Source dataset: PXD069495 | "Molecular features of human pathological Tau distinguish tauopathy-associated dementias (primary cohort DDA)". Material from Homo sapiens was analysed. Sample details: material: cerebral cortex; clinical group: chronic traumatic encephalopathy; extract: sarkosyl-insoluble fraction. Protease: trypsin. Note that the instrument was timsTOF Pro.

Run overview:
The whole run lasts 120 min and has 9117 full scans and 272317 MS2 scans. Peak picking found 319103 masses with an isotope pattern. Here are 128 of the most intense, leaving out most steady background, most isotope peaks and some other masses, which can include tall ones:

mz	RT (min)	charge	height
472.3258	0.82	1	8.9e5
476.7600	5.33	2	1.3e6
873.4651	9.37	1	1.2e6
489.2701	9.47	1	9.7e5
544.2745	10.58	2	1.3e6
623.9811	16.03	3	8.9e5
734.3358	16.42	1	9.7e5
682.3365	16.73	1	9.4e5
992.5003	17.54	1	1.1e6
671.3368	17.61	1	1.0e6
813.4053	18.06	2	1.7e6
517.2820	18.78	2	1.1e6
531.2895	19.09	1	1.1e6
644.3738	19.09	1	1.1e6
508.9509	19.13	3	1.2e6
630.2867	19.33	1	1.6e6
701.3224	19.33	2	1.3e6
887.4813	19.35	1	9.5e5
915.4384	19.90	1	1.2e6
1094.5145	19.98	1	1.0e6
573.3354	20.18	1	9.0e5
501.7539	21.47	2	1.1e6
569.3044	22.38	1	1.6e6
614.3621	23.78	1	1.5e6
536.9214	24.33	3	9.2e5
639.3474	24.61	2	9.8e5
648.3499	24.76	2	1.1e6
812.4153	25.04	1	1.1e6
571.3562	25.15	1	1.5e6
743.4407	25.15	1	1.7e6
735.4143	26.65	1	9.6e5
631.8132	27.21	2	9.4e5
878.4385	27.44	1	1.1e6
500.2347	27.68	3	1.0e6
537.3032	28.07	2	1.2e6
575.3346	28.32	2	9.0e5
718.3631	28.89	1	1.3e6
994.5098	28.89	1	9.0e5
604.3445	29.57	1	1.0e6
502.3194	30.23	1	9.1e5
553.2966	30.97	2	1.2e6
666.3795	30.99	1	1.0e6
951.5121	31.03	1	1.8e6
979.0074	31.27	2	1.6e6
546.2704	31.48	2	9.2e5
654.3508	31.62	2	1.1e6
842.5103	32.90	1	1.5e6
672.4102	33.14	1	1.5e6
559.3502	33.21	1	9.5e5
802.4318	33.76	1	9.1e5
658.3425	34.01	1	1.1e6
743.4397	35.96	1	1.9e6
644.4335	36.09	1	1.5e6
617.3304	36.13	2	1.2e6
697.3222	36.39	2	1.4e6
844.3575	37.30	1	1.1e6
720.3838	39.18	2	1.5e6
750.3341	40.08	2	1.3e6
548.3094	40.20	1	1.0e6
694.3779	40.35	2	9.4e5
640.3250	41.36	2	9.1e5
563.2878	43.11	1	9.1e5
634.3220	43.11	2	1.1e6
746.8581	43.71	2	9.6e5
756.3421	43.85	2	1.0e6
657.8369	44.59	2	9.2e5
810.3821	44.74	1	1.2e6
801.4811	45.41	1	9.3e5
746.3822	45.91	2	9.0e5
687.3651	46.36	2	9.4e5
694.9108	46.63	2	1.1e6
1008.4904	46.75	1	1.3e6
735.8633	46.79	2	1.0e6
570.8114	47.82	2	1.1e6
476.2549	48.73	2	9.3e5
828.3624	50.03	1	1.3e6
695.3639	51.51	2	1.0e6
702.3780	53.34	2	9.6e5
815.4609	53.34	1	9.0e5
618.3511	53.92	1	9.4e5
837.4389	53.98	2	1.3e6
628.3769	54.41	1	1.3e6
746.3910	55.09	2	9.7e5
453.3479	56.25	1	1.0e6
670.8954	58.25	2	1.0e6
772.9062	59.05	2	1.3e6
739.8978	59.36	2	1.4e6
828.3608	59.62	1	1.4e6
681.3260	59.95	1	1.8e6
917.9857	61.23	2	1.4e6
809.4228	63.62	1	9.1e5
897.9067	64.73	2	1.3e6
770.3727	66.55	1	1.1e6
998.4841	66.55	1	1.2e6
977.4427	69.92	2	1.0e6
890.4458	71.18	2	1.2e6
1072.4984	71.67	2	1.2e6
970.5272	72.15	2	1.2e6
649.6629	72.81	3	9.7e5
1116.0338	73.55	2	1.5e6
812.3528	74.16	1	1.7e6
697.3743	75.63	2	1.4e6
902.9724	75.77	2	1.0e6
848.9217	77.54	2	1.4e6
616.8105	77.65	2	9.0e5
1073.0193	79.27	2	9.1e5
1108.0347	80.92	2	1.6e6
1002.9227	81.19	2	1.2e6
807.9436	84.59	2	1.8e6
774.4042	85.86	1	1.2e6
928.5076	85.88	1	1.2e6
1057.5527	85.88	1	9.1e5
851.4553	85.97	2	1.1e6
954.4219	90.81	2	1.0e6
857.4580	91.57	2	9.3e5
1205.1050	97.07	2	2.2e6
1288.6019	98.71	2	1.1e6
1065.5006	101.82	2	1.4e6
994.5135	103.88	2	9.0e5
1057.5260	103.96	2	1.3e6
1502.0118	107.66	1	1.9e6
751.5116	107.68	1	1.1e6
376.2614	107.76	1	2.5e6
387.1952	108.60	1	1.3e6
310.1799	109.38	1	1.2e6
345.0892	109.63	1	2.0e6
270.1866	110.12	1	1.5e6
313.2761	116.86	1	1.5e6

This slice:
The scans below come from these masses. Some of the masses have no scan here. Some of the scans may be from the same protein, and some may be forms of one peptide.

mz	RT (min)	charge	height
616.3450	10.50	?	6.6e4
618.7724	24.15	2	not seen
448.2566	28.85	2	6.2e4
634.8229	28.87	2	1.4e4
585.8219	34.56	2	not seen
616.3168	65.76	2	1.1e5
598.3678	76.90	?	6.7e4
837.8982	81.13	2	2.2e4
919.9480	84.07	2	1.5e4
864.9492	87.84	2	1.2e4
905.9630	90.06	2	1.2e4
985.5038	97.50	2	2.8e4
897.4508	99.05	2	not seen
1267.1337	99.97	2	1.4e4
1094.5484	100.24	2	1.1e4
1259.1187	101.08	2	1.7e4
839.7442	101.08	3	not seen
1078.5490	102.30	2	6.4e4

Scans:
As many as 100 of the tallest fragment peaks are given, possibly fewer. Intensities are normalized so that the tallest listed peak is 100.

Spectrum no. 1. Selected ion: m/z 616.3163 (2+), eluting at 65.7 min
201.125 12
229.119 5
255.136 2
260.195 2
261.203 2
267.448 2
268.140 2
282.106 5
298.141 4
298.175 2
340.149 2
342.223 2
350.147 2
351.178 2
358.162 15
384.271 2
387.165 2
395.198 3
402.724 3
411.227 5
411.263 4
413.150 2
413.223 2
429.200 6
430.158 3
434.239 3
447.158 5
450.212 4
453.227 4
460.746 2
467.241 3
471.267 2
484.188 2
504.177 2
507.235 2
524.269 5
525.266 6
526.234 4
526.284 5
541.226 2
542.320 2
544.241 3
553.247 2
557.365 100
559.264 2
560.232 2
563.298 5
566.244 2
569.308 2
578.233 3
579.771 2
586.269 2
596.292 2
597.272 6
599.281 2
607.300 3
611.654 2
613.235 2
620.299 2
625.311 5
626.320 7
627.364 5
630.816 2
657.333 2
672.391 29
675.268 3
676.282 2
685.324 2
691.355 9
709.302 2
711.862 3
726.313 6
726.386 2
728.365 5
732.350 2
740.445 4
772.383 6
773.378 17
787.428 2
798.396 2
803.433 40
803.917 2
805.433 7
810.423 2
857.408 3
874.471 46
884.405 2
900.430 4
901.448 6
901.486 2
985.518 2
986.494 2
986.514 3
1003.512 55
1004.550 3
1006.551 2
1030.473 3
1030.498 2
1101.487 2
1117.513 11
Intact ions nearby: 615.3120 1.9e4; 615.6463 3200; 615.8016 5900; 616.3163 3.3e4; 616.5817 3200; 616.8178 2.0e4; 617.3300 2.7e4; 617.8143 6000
Call: DIEAMDPSILK
Est. probability: 99%
Could also be: n/a
Protein: Vesicle-fusing ATPase (NSF, P46459)
Ion assignments:
mz,ion
201.125,a2
229.119,b2
260.195,y2
298.175,internal-PSI
340.149,b3-H2O
358.162,b3
411.263,internal-PSIL
429.200,b4
447.158,internal-EAMD
557.365,y5
560.232,b5
607.300,precursor-H2O 2+
672.391,y6
675.268,b6
803.433,y7
874.471,y8
985.518,y9-H2O
986.494,y9-NH3
1003.512,y9

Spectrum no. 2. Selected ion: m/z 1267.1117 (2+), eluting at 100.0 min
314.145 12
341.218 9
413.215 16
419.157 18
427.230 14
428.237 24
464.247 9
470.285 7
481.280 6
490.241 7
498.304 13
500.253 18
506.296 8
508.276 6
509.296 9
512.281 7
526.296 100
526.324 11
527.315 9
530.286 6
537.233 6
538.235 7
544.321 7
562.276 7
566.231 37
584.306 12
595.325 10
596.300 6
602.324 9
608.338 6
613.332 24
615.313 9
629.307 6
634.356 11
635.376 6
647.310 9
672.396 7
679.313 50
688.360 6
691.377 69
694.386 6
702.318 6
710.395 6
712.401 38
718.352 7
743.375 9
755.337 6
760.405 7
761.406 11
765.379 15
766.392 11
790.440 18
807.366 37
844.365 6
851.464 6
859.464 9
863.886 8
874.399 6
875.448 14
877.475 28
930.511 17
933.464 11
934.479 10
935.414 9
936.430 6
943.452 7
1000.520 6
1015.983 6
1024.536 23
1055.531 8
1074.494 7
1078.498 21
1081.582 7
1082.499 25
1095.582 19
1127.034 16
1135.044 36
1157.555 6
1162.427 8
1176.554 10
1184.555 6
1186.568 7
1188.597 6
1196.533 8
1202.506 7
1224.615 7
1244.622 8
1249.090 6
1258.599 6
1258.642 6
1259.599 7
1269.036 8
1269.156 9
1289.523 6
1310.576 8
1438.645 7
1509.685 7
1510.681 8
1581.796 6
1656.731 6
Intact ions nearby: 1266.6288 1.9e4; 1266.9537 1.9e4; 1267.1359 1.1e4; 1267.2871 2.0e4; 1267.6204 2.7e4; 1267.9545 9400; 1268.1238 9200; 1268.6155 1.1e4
Call: M(ox)AAEFIQQFNNQAFSVGQQLVF
Est. probability: 99%
Could also be: n/a
Protein: Vesicle-fusing ATPase (NSF, P46459)
Ion assignments:
mz,ion
314.145,internal-NQA
341.218,internal-QLV
413.215,internal-VGQQ
419.157,b4
427.230,internal-GQQL
506.296,y4
538.235,a5
566.231,b5
615.313,b6-CH4SO
634.356,y5
679.313,b6
691.377,y6
743.375,b7-CH4SO
790.440,y7
807.366,b7
859.464,y8-H2O
877.475,y8
935.414,b8
1024.536,y9
1082.499,b9
1095.582,y10
1196.533,b10
1258.599,precursor-NH3 2+
1310.576,b11
1438.645,b12
1509.685,b13
1510.681,b13 M+1
1581.796,y14-NH3
1656.731,b14

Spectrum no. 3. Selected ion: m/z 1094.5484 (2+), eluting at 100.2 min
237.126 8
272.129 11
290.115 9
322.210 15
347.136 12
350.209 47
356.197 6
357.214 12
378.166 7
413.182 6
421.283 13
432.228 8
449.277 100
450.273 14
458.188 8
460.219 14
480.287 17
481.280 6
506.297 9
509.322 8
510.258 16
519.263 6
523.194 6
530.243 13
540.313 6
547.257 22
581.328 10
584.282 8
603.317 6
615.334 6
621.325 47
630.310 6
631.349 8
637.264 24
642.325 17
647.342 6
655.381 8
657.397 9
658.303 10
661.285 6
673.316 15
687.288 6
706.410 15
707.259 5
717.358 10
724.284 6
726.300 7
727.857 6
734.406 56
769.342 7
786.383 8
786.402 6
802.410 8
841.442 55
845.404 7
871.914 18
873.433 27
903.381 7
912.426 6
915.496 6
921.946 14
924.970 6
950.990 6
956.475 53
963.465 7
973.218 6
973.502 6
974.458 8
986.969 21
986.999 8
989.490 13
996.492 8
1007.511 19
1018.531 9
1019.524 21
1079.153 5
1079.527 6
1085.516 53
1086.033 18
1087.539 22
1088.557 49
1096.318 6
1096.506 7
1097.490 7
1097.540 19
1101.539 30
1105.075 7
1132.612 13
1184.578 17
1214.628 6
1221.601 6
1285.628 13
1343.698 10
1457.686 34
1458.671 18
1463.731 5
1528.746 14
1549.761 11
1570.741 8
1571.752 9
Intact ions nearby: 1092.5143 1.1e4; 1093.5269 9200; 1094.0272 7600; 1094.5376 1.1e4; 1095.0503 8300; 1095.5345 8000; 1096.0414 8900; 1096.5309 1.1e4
Call: W(diox)AGLSIGQEIEVSLYTFDK
Est. probability: 85%
Could also be: n/a
Protein: Vesicle-fusing ATPase (NSF, P46459)
Ion assignments:
mz,ion
290.115,b2
347.136,b3
460.219,b4
510.258,y4
547.257,b5
642.325,b6-H2O
673.316,y5
717.358,b7
727.857,y12-NH3 2+
786.402,y6
845.404,b8
873.433,y7
974.458,b9
1086.033,precursor-NH3 2+
1087.539,b10
1101.539,y9
1214.628,y10
1343.698,y11
1528.746,y13

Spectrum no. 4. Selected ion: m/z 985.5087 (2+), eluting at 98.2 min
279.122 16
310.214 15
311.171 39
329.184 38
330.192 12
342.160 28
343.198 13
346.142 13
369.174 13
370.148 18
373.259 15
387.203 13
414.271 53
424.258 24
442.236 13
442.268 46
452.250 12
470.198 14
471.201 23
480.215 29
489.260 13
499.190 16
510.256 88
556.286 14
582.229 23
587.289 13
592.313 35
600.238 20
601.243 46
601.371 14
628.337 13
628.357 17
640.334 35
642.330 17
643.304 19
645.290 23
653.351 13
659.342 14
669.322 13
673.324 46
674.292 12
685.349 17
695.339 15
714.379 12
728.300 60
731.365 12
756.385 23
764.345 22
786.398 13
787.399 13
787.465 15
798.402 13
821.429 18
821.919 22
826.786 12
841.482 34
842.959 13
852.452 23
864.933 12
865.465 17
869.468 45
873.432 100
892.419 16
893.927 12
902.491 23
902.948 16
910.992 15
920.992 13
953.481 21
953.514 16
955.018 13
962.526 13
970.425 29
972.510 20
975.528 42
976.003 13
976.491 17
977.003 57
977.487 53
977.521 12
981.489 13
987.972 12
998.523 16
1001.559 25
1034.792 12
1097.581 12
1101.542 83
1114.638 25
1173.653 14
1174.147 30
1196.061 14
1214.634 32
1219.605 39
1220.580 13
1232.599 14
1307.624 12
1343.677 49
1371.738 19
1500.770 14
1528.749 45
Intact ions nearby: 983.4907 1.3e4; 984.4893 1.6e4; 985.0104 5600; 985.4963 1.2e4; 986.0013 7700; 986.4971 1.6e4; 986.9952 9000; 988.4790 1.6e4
Against scan 3, this peptide measures about 218.08 Da lighter. Recurring here: scan 3's y4, y5, y6, y7, y9, y10, y11 and y13. Moved by the same mass: scan 3's b5 to 329.184 (b4 here), b9 to 756.385 (b8 here), b10 to 869.468 (b9 here).
Call: AGLSIGQEIEVSLYTFDK
Est. probability: 99%
Could also be: n/a
Protein: Vesicle-fusing ATPase (NSF, P46459)
Ion assignments:
mz,ion
311.171,b4-H2O
329.184,b4
414.271,a5
424.258,b5-H2O
442.268,b5
510.256,y4
673.324,y5
756.385,b8
786.398,y6
787.399,y6 M+1
821.429,y14 2+
841.482,a9
852.452,b9-NH3
864.933,y15 2+
869.468,b9
873.432,y7
972.510,y8
976.491,precursor-H2O 2+
977.003,precursor-NH3 2+
981.489,b10-NH3
998.523,b10
1097.581,b11
1101.542,y9
1214.634,y10
1343.677,y11
1528.749,y13

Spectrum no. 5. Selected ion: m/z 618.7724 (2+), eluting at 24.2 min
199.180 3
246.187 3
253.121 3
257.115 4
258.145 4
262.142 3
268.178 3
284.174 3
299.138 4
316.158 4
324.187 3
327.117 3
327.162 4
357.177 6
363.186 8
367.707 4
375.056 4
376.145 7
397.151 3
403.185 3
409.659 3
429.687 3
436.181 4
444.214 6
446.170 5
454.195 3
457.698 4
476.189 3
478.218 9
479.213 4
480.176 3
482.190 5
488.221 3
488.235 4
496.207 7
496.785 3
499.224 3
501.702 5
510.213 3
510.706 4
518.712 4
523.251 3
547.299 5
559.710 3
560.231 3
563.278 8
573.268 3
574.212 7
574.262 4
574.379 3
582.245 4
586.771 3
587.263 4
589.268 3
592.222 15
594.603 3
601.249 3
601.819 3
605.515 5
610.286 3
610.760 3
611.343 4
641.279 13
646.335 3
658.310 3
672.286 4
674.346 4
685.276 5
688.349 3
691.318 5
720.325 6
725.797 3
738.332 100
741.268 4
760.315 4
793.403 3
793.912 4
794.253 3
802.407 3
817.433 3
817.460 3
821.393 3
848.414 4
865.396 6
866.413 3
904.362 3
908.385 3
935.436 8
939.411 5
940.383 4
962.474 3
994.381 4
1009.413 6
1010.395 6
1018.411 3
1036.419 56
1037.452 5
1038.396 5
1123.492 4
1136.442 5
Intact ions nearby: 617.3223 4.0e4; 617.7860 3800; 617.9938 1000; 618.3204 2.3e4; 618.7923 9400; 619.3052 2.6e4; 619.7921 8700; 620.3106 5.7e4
Call: SID(-h2o)SNPYDTDK
Est. probability: 75%
Could also be: SIDS(-h2o)NPYDTDK 15%
Localization is not certain.
Protein: Vesicle-fusing ATPase (NSF, P46459)
Ion assignments (first sequence):
mz,ion
262.142,y2
299.138,internal-SNP
363.186,y3
478.218,y4
482.190,b5-NH3
499.224,b5
518.712,y9 2+
592.222,internal-PYDTD
641.279,y5
720.325,y6-H2O
738.332,y6
939.411,y8
1018.411,y9-H2O
1036.419,y9

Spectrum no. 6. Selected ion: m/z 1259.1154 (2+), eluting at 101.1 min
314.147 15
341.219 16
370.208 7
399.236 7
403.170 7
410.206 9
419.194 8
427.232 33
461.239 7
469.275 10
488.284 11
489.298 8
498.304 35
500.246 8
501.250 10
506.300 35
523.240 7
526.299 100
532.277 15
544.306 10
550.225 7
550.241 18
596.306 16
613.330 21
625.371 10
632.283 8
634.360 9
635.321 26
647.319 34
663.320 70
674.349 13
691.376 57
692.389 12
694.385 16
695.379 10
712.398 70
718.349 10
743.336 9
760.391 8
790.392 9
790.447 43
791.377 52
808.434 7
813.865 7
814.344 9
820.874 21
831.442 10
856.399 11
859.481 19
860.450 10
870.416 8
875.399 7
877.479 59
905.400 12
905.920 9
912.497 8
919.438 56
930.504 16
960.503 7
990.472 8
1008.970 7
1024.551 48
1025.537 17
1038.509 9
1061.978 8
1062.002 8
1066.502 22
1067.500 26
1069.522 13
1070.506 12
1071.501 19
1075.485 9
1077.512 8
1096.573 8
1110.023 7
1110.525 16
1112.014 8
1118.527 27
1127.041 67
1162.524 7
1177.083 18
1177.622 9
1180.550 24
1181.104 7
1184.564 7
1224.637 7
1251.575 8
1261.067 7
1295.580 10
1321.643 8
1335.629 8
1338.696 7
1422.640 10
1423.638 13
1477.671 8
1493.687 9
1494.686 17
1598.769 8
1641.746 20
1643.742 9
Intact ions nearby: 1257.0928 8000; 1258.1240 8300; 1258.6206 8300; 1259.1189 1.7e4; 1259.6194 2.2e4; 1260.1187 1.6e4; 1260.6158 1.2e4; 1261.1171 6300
Against scan 2, the neutral mass is about 15.99 Da lighter. Shared peaks include that scan's y4, y5, y6, y7, y8 and y9. Shifted by that mass: that scan's b4 to 403.170, b5 to 550.225, b6 to 663.320, b7 to 791.377, b8 to 919.438.
Call: MAAEFIQQFNNQAFSVGQQLVF
Est. probability: 99%
Could also be: n/a
Protein: Vesicle-fusing ATPase (NSF, P46459)
Ion assignments:
mz,ion
314.147,internal-NQA
341.219,internal-QLV
370.208,internal-IQQ
403.170,b4
419.194,internal-AAEF
427.232,internal-GQQL
461.239,internal-AEFI
469.275,internal-QQLV
488.284,y4-H2O
506.300,y4
550.225,b5
634.360,y5
635.321,a6
663.320,b6
674.349,y6-NH3
691.376,y6
790.447,y7
791.377,b7
859.481,y8-H2O
860.450,y8-NH3
877.479,y8
919.438,b8
1024.551,y9
1038.509,a9
1066.502,b9
1067.500,b9 M+1
1162.524,b10-H2O
1180.550,b10
1422.640,b12
1423.638,b12 M+1
1493.687,b13

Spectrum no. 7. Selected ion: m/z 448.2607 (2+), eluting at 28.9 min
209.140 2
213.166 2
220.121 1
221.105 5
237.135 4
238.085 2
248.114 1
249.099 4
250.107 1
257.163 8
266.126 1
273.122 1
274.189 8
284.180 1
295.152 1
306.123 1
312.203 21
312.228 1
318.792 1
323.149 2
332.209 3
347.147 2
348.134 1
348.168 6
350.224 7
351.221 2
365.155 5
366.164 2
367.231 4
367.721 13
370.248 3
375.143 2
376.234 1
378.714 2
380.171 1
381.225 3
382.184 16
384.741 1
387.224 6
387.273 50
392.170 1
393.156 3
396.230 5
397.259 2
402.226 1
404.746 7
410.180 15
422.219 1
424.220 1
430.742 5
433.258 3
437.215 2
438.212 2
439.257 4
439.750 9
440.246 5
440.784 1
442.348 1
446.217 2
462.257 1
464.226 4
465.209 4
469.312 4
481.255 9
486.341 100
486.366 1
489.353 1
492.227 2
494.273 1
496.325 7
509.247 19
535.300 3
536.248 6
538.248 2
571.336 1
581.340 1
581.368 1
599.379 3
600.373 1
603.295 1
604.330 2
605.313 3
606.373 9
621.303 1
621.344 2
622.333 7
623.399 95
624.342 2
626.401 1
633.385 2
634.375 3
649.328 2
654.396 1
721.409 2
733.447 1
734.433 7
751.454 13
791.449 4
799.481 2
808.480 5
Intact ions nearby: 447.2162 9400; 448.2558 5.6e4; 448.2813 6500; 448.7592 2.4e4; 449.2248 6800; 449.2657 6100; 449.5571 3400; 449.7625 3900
Call: SGQHVIVR
Est. probability: 99%
Could also be: n/a
Protein: Vesicle-fusing ATPase (NSF, P46459)
Ion assignments:
mz,ion
209.140,internal-HV-CO
237.135,internal-HV
257.163,y2-NH3
266.126,internal-QH
273.122,b3
274.189,y2
312.203,y5 2+
312.228,internal-VIV
323.149,internal-GQH
367.721,y6-NH3 2+
370.248,y3-NH3
376.234,y6 2+
382.184,a4
387.273,y3
392.170,b4-H2O
393.156,b4-NH3
396.230,y7-NH3 2+
404.746,y7 2+
410.180,b4
422.219,internal-GQHV
439.257,precursor-H2O 2+
439.750,precursor-NH3 2+
469.312,y4-NH3
481.255,a5
486.341,y4
492.227,b5-NH3
509.247,b5
604.330,b6-H2O
605.313,b6-NH3
606.373,y5-NH3
622.333,b6
623.399,y5
721.409,b7
734.433,y6-NH3
751.454,y6
791.449,y7-NH3
808.480,y7

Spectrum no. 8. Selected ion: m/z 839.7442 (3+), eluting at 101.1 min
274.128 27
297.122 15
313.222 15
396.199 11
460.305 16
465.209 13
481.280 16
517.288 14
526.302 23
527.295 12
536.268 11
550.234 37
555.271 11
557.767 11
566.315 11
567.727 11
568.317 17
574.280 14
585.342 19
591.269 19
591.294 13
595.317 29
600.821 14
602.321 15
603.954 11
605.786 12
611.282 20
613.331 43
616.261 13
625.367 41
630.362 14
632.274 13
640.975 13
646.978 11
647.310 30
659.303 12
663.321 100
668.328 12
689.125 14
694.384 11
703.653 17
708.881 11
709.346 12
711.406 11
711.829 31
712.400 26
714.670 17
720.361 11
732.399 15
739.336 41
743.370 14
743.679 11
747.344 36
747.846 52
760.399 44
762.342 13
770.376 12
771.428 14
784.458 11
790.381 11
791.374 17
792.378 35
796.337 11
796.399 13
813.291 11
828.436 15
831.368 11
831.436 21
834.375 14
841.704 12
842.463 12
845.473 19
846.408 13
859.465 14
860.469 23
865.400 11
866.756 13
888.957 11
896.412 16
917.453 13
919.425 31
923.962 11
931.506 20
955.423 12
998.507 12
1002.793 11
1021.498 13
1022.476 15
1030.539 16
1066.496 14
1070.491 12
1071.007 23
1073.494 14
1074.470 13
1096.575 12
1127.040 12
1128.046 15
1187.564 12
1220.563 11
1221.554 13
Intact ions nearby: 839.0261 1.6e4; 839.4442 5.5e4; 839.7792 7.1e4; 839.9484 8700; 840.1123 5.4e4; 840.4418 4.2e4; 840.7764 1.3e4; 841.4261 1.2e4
Same neutral mass as scan 6, at another charge and at about the same time. The peaks in common include that scan's b5, b6, b7, b8 and b9.
Call: MAAEFIQQFNNQAFSVGQQLVF
Est. probability: 60%
Could also be: n/a
Protein: Vesicle-fusing ATPase (NSF, P46459), if the peptide is right
Ion assignments:
mz,ion
550.234,b5
663.321,b6
791.374,b7
859.465,y8-H2O
919.425,b8
1066.496,b9

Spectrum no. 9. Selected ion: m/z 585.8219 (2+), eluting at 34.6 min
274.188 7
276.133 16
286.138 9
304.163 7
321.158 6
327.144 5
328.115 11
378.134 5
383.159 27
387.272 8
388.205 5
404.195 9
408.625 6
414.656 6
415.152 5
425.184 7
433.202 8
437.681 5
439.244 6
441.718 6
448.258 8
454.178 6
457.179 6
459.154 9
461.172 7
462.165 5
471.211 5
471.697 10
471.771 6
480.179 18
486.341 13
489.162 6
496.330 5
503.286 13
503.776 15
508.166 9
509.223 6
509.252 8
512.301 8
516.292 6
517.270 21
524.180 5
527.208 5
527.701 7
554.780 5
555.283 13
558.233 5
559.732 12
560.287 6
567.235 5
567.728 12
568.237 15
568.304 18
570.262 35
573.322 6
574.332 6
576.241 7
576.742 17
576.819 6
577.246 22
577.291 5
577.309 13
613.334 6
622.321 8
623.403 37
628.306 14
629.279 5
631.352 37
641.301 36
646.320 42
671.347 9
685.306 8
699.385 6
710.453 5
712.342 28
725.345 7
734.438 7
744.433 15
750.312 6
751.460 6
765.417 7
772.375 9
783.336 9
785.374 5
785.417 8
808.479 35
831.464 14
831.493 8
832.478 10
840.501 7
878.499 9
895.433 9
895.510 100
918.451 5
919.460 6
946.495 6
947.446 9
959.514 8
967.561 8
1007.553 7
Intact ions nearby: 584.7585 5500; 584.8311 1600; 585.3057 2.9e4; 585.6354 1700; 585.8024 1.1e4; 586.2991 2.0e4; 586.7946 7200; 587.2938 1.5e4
Relative to scan 7, the neutral mass is about 275.12 Da heavier. The peaks in common include that scan's y2, y3, y4, y5, y6 and y7. Moved by the same mass: that scan's b4 to 685.306 (b6 here).
Call: FQSGQHVIVR
Est. probability: 99%
Could also be: n/a
Protein: Vesicle-fusing ATPase (NSF, P46459)
Ion assignments:
mz,ion
274.188,y2
276.133,b2
387.272,y3
448.258,y8 2+
486.341,y4
503.286,y9-H2O 2+
503.776,y9-NH3 2+
576.819,precursor-H2O 2+
577.309,precursor-NH3 2+
623.403,y5
685.306,b6
734.438,y6-NH3
751.460,y6
808.479,y7
895.510,y8

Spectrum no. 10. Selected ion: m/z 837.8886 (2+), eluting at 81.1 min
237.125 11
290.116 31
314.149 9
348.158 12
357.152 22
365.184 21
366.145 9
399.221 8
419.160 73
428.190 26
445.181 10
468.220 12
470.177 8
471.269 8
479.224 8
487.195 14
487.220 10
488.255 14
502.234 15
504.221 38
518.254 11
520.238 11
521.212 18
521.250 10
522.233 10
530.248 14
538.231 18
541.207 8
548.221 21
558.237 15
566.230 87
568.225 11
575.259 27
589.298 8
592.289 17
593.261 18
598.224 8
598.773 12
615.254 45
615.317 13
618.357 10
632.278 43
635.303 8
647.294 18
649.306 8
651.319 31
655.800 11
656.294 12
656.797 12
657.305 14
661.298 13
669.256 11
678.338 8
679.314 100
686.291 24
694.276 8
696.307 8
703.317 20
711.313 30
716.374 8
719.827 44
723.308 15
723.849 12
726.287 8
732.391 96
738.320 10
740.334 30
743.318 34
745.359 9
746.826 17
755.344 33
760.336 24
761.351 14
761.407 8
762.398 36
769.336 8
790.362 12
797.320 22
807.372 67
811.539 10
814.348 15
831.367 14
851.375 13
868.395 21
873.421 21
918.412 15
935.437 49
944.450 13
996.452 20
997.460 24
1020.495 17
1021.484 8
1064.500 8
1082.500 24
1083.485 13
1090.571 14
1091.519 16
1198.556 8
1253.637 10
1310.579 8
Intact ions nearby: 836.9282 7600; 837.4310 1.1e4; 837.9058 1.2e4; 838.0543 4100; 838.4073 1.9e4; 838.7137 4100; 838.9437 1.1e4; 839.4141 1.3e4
Against scan 2, the neutral mass is about 858.45 Da lighter. The peaks in common include scan 2's b4, b5, b6, b7, b9 and b11.
Call: M(ox)AAEFIQQFNNQAF
Est. probability: 99%
Could also be: n/a
Protein: Vesicle-fusing ATPase (NSF, P46459)
Ion assignments:
mz,ion
237.125,y2
290.116,b3
314.149,internal-NQA
348.158,y3-NH3
357.152,internal-NNQ
365.184,y3
419.160,b4
428.190,internal-NNQA
479.224,y4
502.234,b5-CH4SO
504.221,internal-QFNN
538.231,a5
548.221,b5-H2O
566.230,b5
593.261,y5
615.317,b6-CH4SO
651.319,a6
661.298,b6-H2O
679.314,b6
723.308,y6-NH3
740.334,y6
807.372,b7
851.375,y7-NH3
868.395,y7
918.412,b8-NH3
935.437,b8
996.452,y8
997.460,y8 M+1
1064.500,b9-H2O
1082.500,b9
1310.579,b11

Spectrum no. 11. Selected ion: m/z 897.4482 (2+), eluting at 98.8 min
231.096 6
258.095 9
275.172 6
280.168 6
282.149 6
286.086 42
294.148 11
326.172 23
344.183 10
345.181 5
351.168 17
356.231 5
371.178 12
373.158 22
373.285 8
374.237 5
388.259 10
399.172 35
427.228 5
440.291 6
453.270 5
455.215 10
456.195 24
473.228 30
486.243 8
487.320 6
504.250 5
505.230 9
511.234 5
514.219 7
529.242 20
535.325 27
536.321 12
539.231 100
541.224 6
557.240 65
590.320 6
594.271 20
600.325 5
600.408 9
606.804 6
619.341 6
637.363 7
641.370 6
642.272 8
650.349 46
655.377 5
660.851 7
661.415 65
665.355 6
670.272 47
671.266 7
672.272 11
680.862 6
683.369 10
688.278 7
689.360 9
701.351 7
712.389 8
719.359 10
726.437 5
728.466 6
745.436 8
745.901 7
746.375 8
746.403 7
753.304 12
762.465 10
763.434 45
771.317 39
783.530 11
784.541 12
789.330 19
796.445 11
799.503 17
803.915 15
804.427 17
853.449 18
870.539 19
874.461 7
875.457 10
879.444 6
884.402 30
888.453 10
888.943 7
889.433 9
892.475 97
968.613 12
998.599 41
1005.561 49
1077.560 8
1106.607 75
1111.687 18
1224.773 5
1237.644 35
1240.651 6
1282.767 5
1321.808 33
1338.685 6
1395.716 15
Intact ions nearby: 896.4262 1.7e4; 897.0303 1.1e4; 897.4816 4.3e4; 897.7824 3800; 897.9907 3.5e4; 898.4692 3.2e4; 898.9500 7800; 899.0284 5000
Call: (pyro)-QC(pam)IGTMTIEIDFLQK
Est. probability: 99%
Could also be: n/a
Protein: Vesicle-fusing ATPase (NSF, P46459)
Ion assignments:
mz,ion
258.095,a2
275.172,y2
286.086,b2
371.178,a3
388.259,y3
399.172,b3
456.195,b4
505.230,internal-EIDF
529.242,a5
535.325,y4
539.231,b5-H2O
557.240,b5
650.349,y5
660.851,y11-H2O 2+
670.272,b6-H2O
688.278,b6
689.360,y12-H2O 2+
745.436,y6-H2O
745.901,y13-H2O 2+
746.403,y6-NH3
763.434,y6
771.317,b7-H2O
789.330,b7
874.461,y7-H2O
875.457,y7-NH3
884.402,b8-H2O
888.453,precursor-H2O 2+
888.943,precursor-NH3 2+
892.475,y7
1005.561,y8
1106.607,y9
1237.644,y10
1338.685,y11
1395.716,y12
Further peaks fit a co-eluting peptide: ETLEPLIQAAQLLQVK/2 at m/z 897.53, with b2 231.096, b3 344.183, y3 374.237, y4 487.320, y5 600.408, y6 728.466, b7 796.445, y7 799.503, y8 870.539, y9 998.599, y10 1111.687, y11 1224.773

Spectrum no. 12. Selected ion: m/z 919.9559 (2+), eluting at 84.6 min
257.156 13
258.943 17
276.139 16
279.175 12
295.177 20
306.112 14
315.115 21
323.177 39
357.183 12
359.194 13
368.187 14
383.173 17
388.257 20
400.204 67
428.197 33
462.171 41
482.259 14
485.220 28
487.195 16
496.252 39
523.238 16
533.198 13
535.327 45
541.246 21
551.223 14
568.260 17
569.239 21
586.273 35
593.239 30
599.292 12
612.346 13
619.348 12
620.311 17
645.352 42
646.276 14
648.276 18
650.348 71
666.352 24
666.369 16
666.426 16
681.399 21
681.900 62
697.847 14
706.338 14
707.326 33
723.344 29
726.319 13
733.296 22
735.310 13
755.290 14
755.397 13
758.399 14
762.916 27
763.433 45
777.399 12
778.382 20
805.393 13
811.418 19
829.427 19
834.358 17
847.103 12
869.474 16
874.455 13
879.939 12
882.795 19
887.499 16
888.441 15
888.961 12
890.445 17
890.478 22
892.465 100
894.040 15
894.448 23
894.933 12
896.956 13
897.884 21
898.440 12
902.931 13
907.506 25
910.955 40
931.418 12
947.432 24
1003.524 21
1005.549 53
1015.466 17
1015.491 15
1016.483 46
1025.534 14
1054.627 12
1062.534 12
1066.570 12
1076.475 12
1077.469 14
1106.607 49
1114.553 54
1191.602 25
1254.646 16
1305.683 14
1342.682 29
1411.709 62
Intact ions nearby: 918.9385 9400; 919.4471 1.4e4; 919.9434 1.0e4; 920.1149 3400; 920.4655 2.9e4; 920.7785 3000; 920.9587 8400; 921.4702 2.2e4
Compared with scan 11, this peptide measures about 45.02 Da heavier. Recurring here: that scan's y3, y4, y5, y6, y7, y8 and y9. Moved by the same mass: that scan's b6 to 733.296, b7 to 834.358.
Call: (fo)-QC(pam)IGTMTIEIDFLQK
Est. probability: 85%
Could also be: n/a
Protein: Vesicle-fusing ATPase (NSF, P46459)
Ion assignments:
mz,ion
388.257,y3
535.327,y4
650.348,y5
733.296,b6
763.433,y6
834.358,b7
874.455,y7-H2O
892.465,y7
910.955,precursor-H2O 2+
947.432,b8
1005.549,y8
1076.475,b9
1106.607,y9

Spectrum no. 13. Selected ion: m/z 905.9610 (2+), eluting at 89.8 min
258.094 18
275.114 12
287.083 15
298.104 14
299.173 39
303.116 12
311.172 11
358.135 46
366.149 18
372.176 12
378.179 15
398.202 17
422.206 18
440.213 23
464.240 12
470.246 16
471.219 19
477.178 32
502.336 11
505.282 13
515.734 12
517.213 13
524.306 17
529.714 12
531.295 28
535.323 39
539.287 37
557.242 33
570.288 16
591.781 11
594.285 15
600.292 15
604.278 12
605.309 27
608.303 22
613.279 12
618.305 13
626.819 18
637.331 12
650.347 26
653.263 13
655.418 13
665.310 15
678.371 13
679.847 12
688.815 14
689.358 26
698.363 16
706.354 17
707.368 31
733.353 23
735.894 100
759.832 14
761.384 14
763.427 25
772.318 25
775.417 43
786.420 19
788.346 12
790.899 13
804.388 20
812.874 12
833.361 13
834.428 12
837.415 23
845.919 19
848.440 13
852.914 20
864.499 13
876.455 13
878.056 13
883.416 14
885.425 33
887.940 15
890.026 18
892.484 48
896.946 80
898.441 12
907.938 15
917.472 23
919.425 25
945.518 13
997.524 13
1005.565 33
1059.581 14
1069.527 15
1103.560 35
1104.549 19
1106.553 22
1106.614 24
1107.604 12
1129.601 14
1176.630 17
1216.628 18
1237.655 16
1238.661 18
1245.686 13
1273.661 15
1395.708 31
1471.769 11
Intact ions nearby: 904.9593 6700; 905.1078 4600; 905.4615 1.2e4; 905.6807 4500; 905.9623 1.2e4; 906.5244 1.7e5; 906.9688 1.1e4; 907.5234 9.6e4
Relative to scan 11, the neutral mass is about 17.03 Da heavier. The peaks in common include scan 11's y4, y5, y6, y7, y8, y9, y10 and y12. Moved by the same mass: that scan's b2 to 303.116.
Call: QC(pam)IGTMTIEIDFLQK
Est. probability: 99%
Could also be: n/a
Protein: Vesicle-fusing ATPase (NSF, P46459)
Ion assignments:
mz,ion
275.114,a2
303.116,b2
535.323,y4
557.242,b5-NH3
650.347,y5
689.358,y12-H2O 2+
698.363,y12 2+
763.427,y6
788.346,b7-H2O
892.484,y7
896.946,precursor-H2O 2+
919.425,b8
1005.565,y8
1106.614,y9
1237.655,y10
1238.661,y10 M+1
1395.708,y12
Further peaks fit a co-eluting peptide: VQAMYIWIDGTGEGLR/2 at m/z 904.96, with b3 299.173, y8 804.388, y9 917.472, y11 1216.628

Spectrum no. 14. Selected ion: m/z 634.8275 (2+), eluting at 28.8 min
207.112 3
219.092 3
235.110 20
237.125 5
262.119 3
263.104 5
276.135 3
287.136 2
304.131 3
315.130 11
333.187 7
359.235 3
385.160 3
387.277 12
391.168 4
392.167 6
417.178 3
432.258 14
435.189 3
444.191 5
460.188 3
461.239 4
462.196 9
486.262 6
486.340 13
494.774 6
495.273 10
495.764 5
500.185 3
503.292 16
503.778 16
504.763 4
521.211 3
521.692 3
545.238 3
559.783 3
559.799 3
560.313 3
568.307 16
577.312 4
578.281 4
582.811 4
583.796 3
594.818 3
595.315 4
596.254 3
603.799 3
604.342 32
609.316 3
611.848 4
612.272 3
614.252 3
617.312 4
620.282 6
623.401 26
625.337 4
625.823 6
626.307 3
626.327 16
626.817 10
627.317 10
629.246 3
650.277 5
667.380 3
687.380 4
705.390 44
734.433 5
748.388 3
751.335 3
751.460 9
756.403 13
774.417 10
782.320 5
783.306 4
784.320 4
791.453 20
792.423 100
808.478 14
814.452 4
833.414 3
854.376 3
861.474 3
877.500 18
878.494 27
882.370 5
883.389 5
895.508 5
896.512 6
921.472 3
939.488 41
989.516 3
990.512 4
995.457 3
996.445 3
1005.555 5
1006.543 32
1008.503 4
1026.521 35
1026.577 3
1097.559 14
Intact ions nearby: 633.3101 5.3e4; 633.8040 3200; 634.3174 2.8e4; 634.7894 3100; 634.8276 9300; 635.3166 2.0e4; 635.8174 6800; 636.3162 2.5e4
Call: unknown

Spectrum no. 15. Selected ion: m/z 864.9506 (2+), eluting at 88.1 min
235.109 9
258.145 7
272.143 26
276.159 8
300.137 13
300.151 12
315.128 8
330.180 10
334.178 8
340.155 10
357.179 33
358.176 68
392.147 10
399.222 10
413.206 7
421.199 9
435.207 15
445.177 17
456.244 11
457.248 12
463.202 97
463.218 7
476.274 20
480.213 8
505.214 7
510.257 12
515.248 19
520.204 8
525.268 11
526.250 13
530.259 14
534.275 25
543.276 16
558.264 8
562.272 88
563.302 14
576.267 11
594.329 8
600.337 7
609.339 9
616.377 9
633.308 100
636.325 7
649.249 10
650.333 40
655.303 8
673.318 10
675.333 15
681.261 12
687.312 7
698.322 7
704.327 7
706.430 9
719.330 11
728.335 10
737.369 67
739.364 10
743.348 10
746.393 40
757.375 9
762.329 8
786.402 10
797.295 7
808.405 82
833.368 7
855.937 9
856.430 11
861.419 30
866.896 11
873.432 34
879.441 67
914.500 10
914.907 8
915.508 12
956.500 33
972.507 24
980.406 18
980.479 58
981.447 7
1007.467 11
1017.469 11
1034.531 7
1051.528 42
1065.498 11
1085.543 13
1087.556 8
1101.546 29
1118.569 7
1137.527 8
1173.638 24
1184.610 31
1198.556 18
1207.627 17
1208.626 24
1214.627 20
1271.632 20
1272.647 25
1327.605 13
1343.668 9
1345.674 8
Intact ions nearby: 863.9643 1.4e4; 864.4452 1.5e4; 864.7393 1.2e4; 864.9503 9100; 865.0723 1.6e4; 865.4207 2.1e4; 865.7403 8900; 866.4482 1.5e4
Against scan 4, this peptide measures about 241.12 Da lighter. Recurring here: scan 4's y4, y5, y6, y7, y8, y9, y10 and y11.
Call: SIGQEIEVSLYTFDK
Est. probability: 90%
Could also be: n/a
Protein: Vesicle-fusing ATPase (NSF, P46459)
Ion assignments:
mz,ion
258.145,b3
510.257,y4
515.248,b5
655.303,y5-H2O
673.318,y5
739.364,b7-H2O
757.375,b7
786.402,y6
855.937,precursor-H2O 2+
856.430,b8
873.432,y7
972.507,y8
1101.546,y9
1214.627,y10
1343.668,y11

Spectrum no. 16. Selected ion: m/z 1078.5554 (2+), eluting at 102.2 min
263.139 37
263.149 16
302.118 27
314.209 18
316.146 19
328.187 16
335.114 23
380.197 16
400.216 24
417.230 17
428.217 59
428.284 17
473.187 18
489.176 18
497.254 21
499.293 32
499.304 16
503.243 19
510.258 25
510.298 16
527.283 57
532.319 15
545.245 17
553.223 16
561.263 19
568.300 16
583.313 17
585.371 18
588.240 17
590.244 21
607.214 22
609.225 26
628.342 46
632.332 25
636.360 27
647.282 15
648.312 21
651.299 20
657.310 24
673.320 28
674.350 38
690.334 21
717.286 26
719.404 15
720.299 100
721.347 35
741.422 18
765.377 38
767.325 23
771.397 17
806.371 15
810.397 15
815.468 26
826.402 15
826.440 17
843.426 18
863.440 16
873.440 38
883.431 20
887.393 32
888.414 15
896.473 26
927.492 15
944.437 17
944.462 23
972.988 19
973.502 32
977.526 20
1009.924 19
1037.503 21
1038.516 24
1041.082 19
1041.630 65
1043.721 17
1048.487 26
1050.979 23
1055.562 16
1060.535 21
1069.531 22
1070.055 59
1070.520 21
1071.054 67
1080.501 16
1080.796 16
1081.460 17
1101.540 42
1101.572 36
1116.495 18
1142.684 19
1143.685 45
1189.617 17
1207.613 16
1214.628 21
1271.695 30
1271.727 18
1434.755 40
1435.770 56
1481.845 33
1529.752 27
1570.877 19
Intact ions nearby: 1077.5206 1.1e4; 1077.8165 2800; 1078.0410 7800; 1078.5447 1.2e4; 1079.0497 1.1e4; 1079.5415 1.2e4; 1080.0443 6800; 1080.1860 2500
Against scan 3, the neutral mass is about 31.99 Da lighter. Recurring here: that scan's y4, y5, y7, y9 and y10. Shifted by that mass: that scan's b10 to 1055.562.
Call: WAGLSIGQEIEVSLYTFDK
Est. probability: 90%
Could also be: n/a
Protein: Vesicle-fusing ATPase (NSF, P46459)
Ion assignments:
mz,ion
497.254,b5-H2O
510.258,y4
628.342,b6
673.320,y5
873.440,y7
1038.516,b10-NH3
1055.562,b10
1069.531,precursor-H2O 2+
1070.055,precursor-NH3 2+
1101.540,y9
1214.628,y10

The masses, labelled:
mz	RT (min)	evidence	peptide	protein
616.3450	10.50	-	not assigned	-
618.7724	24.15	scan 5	SID(-h2o)SNPYDTDK (site uncertain)	NSF
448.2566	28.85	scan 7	SGQHVIVR	NSF
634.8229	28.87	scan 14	not assigned	-
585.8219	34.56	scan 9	FQSGQHVIVR	NSF
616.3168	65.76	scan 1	DIEAMDPSILK	NSF
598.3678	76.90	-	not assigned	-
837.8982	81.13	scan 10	M(ox)AAEFIQQFNNQAF	NSF
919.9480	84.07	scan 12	(fo)-QC(pam)IGTMTIEIDFLQK	NSF
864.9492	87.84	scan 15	SIGQEIEVSLYTFDK	NSF
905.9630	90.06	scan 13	QC(pam)IGTMTIEIDFLQK	NSF
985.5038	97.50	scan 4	AGLSIGQEIEVSLYTFDK	NSF
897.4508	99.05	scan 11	(pyro)-QC(pam)IGTMTIEIDFLQK	NSF
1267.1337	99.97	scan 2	M(ox)AAEFIQQFNNQAFSVGQQLVF	NSF
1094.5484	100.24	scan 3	W(diox)AGLSIGQEIEVSLYTFDK	NSF
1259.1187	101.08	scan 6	MAAEFIQQFNNQAFSVGQQLVF	NSF
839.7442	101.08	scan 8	MAAEFIQQFNNQAFSVGQQLVF (uncertain)	NSF, if the peptide is right
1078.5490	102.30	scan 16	WAGLSIGQEIEVSLYTFDK	NSF

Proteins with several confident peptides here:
- Scans 1, 2, 3, 4, 5, 6, 7, 9, 10, 11, 12, 13, 15 and 16: 10 peptides of Vesicle-fusing ATPase (NSF, P46459). These scans cover residues 29-38, 69-87, 90-104, 106-138 and 151-161 of its 744 residues. Scan 8 may belong here too.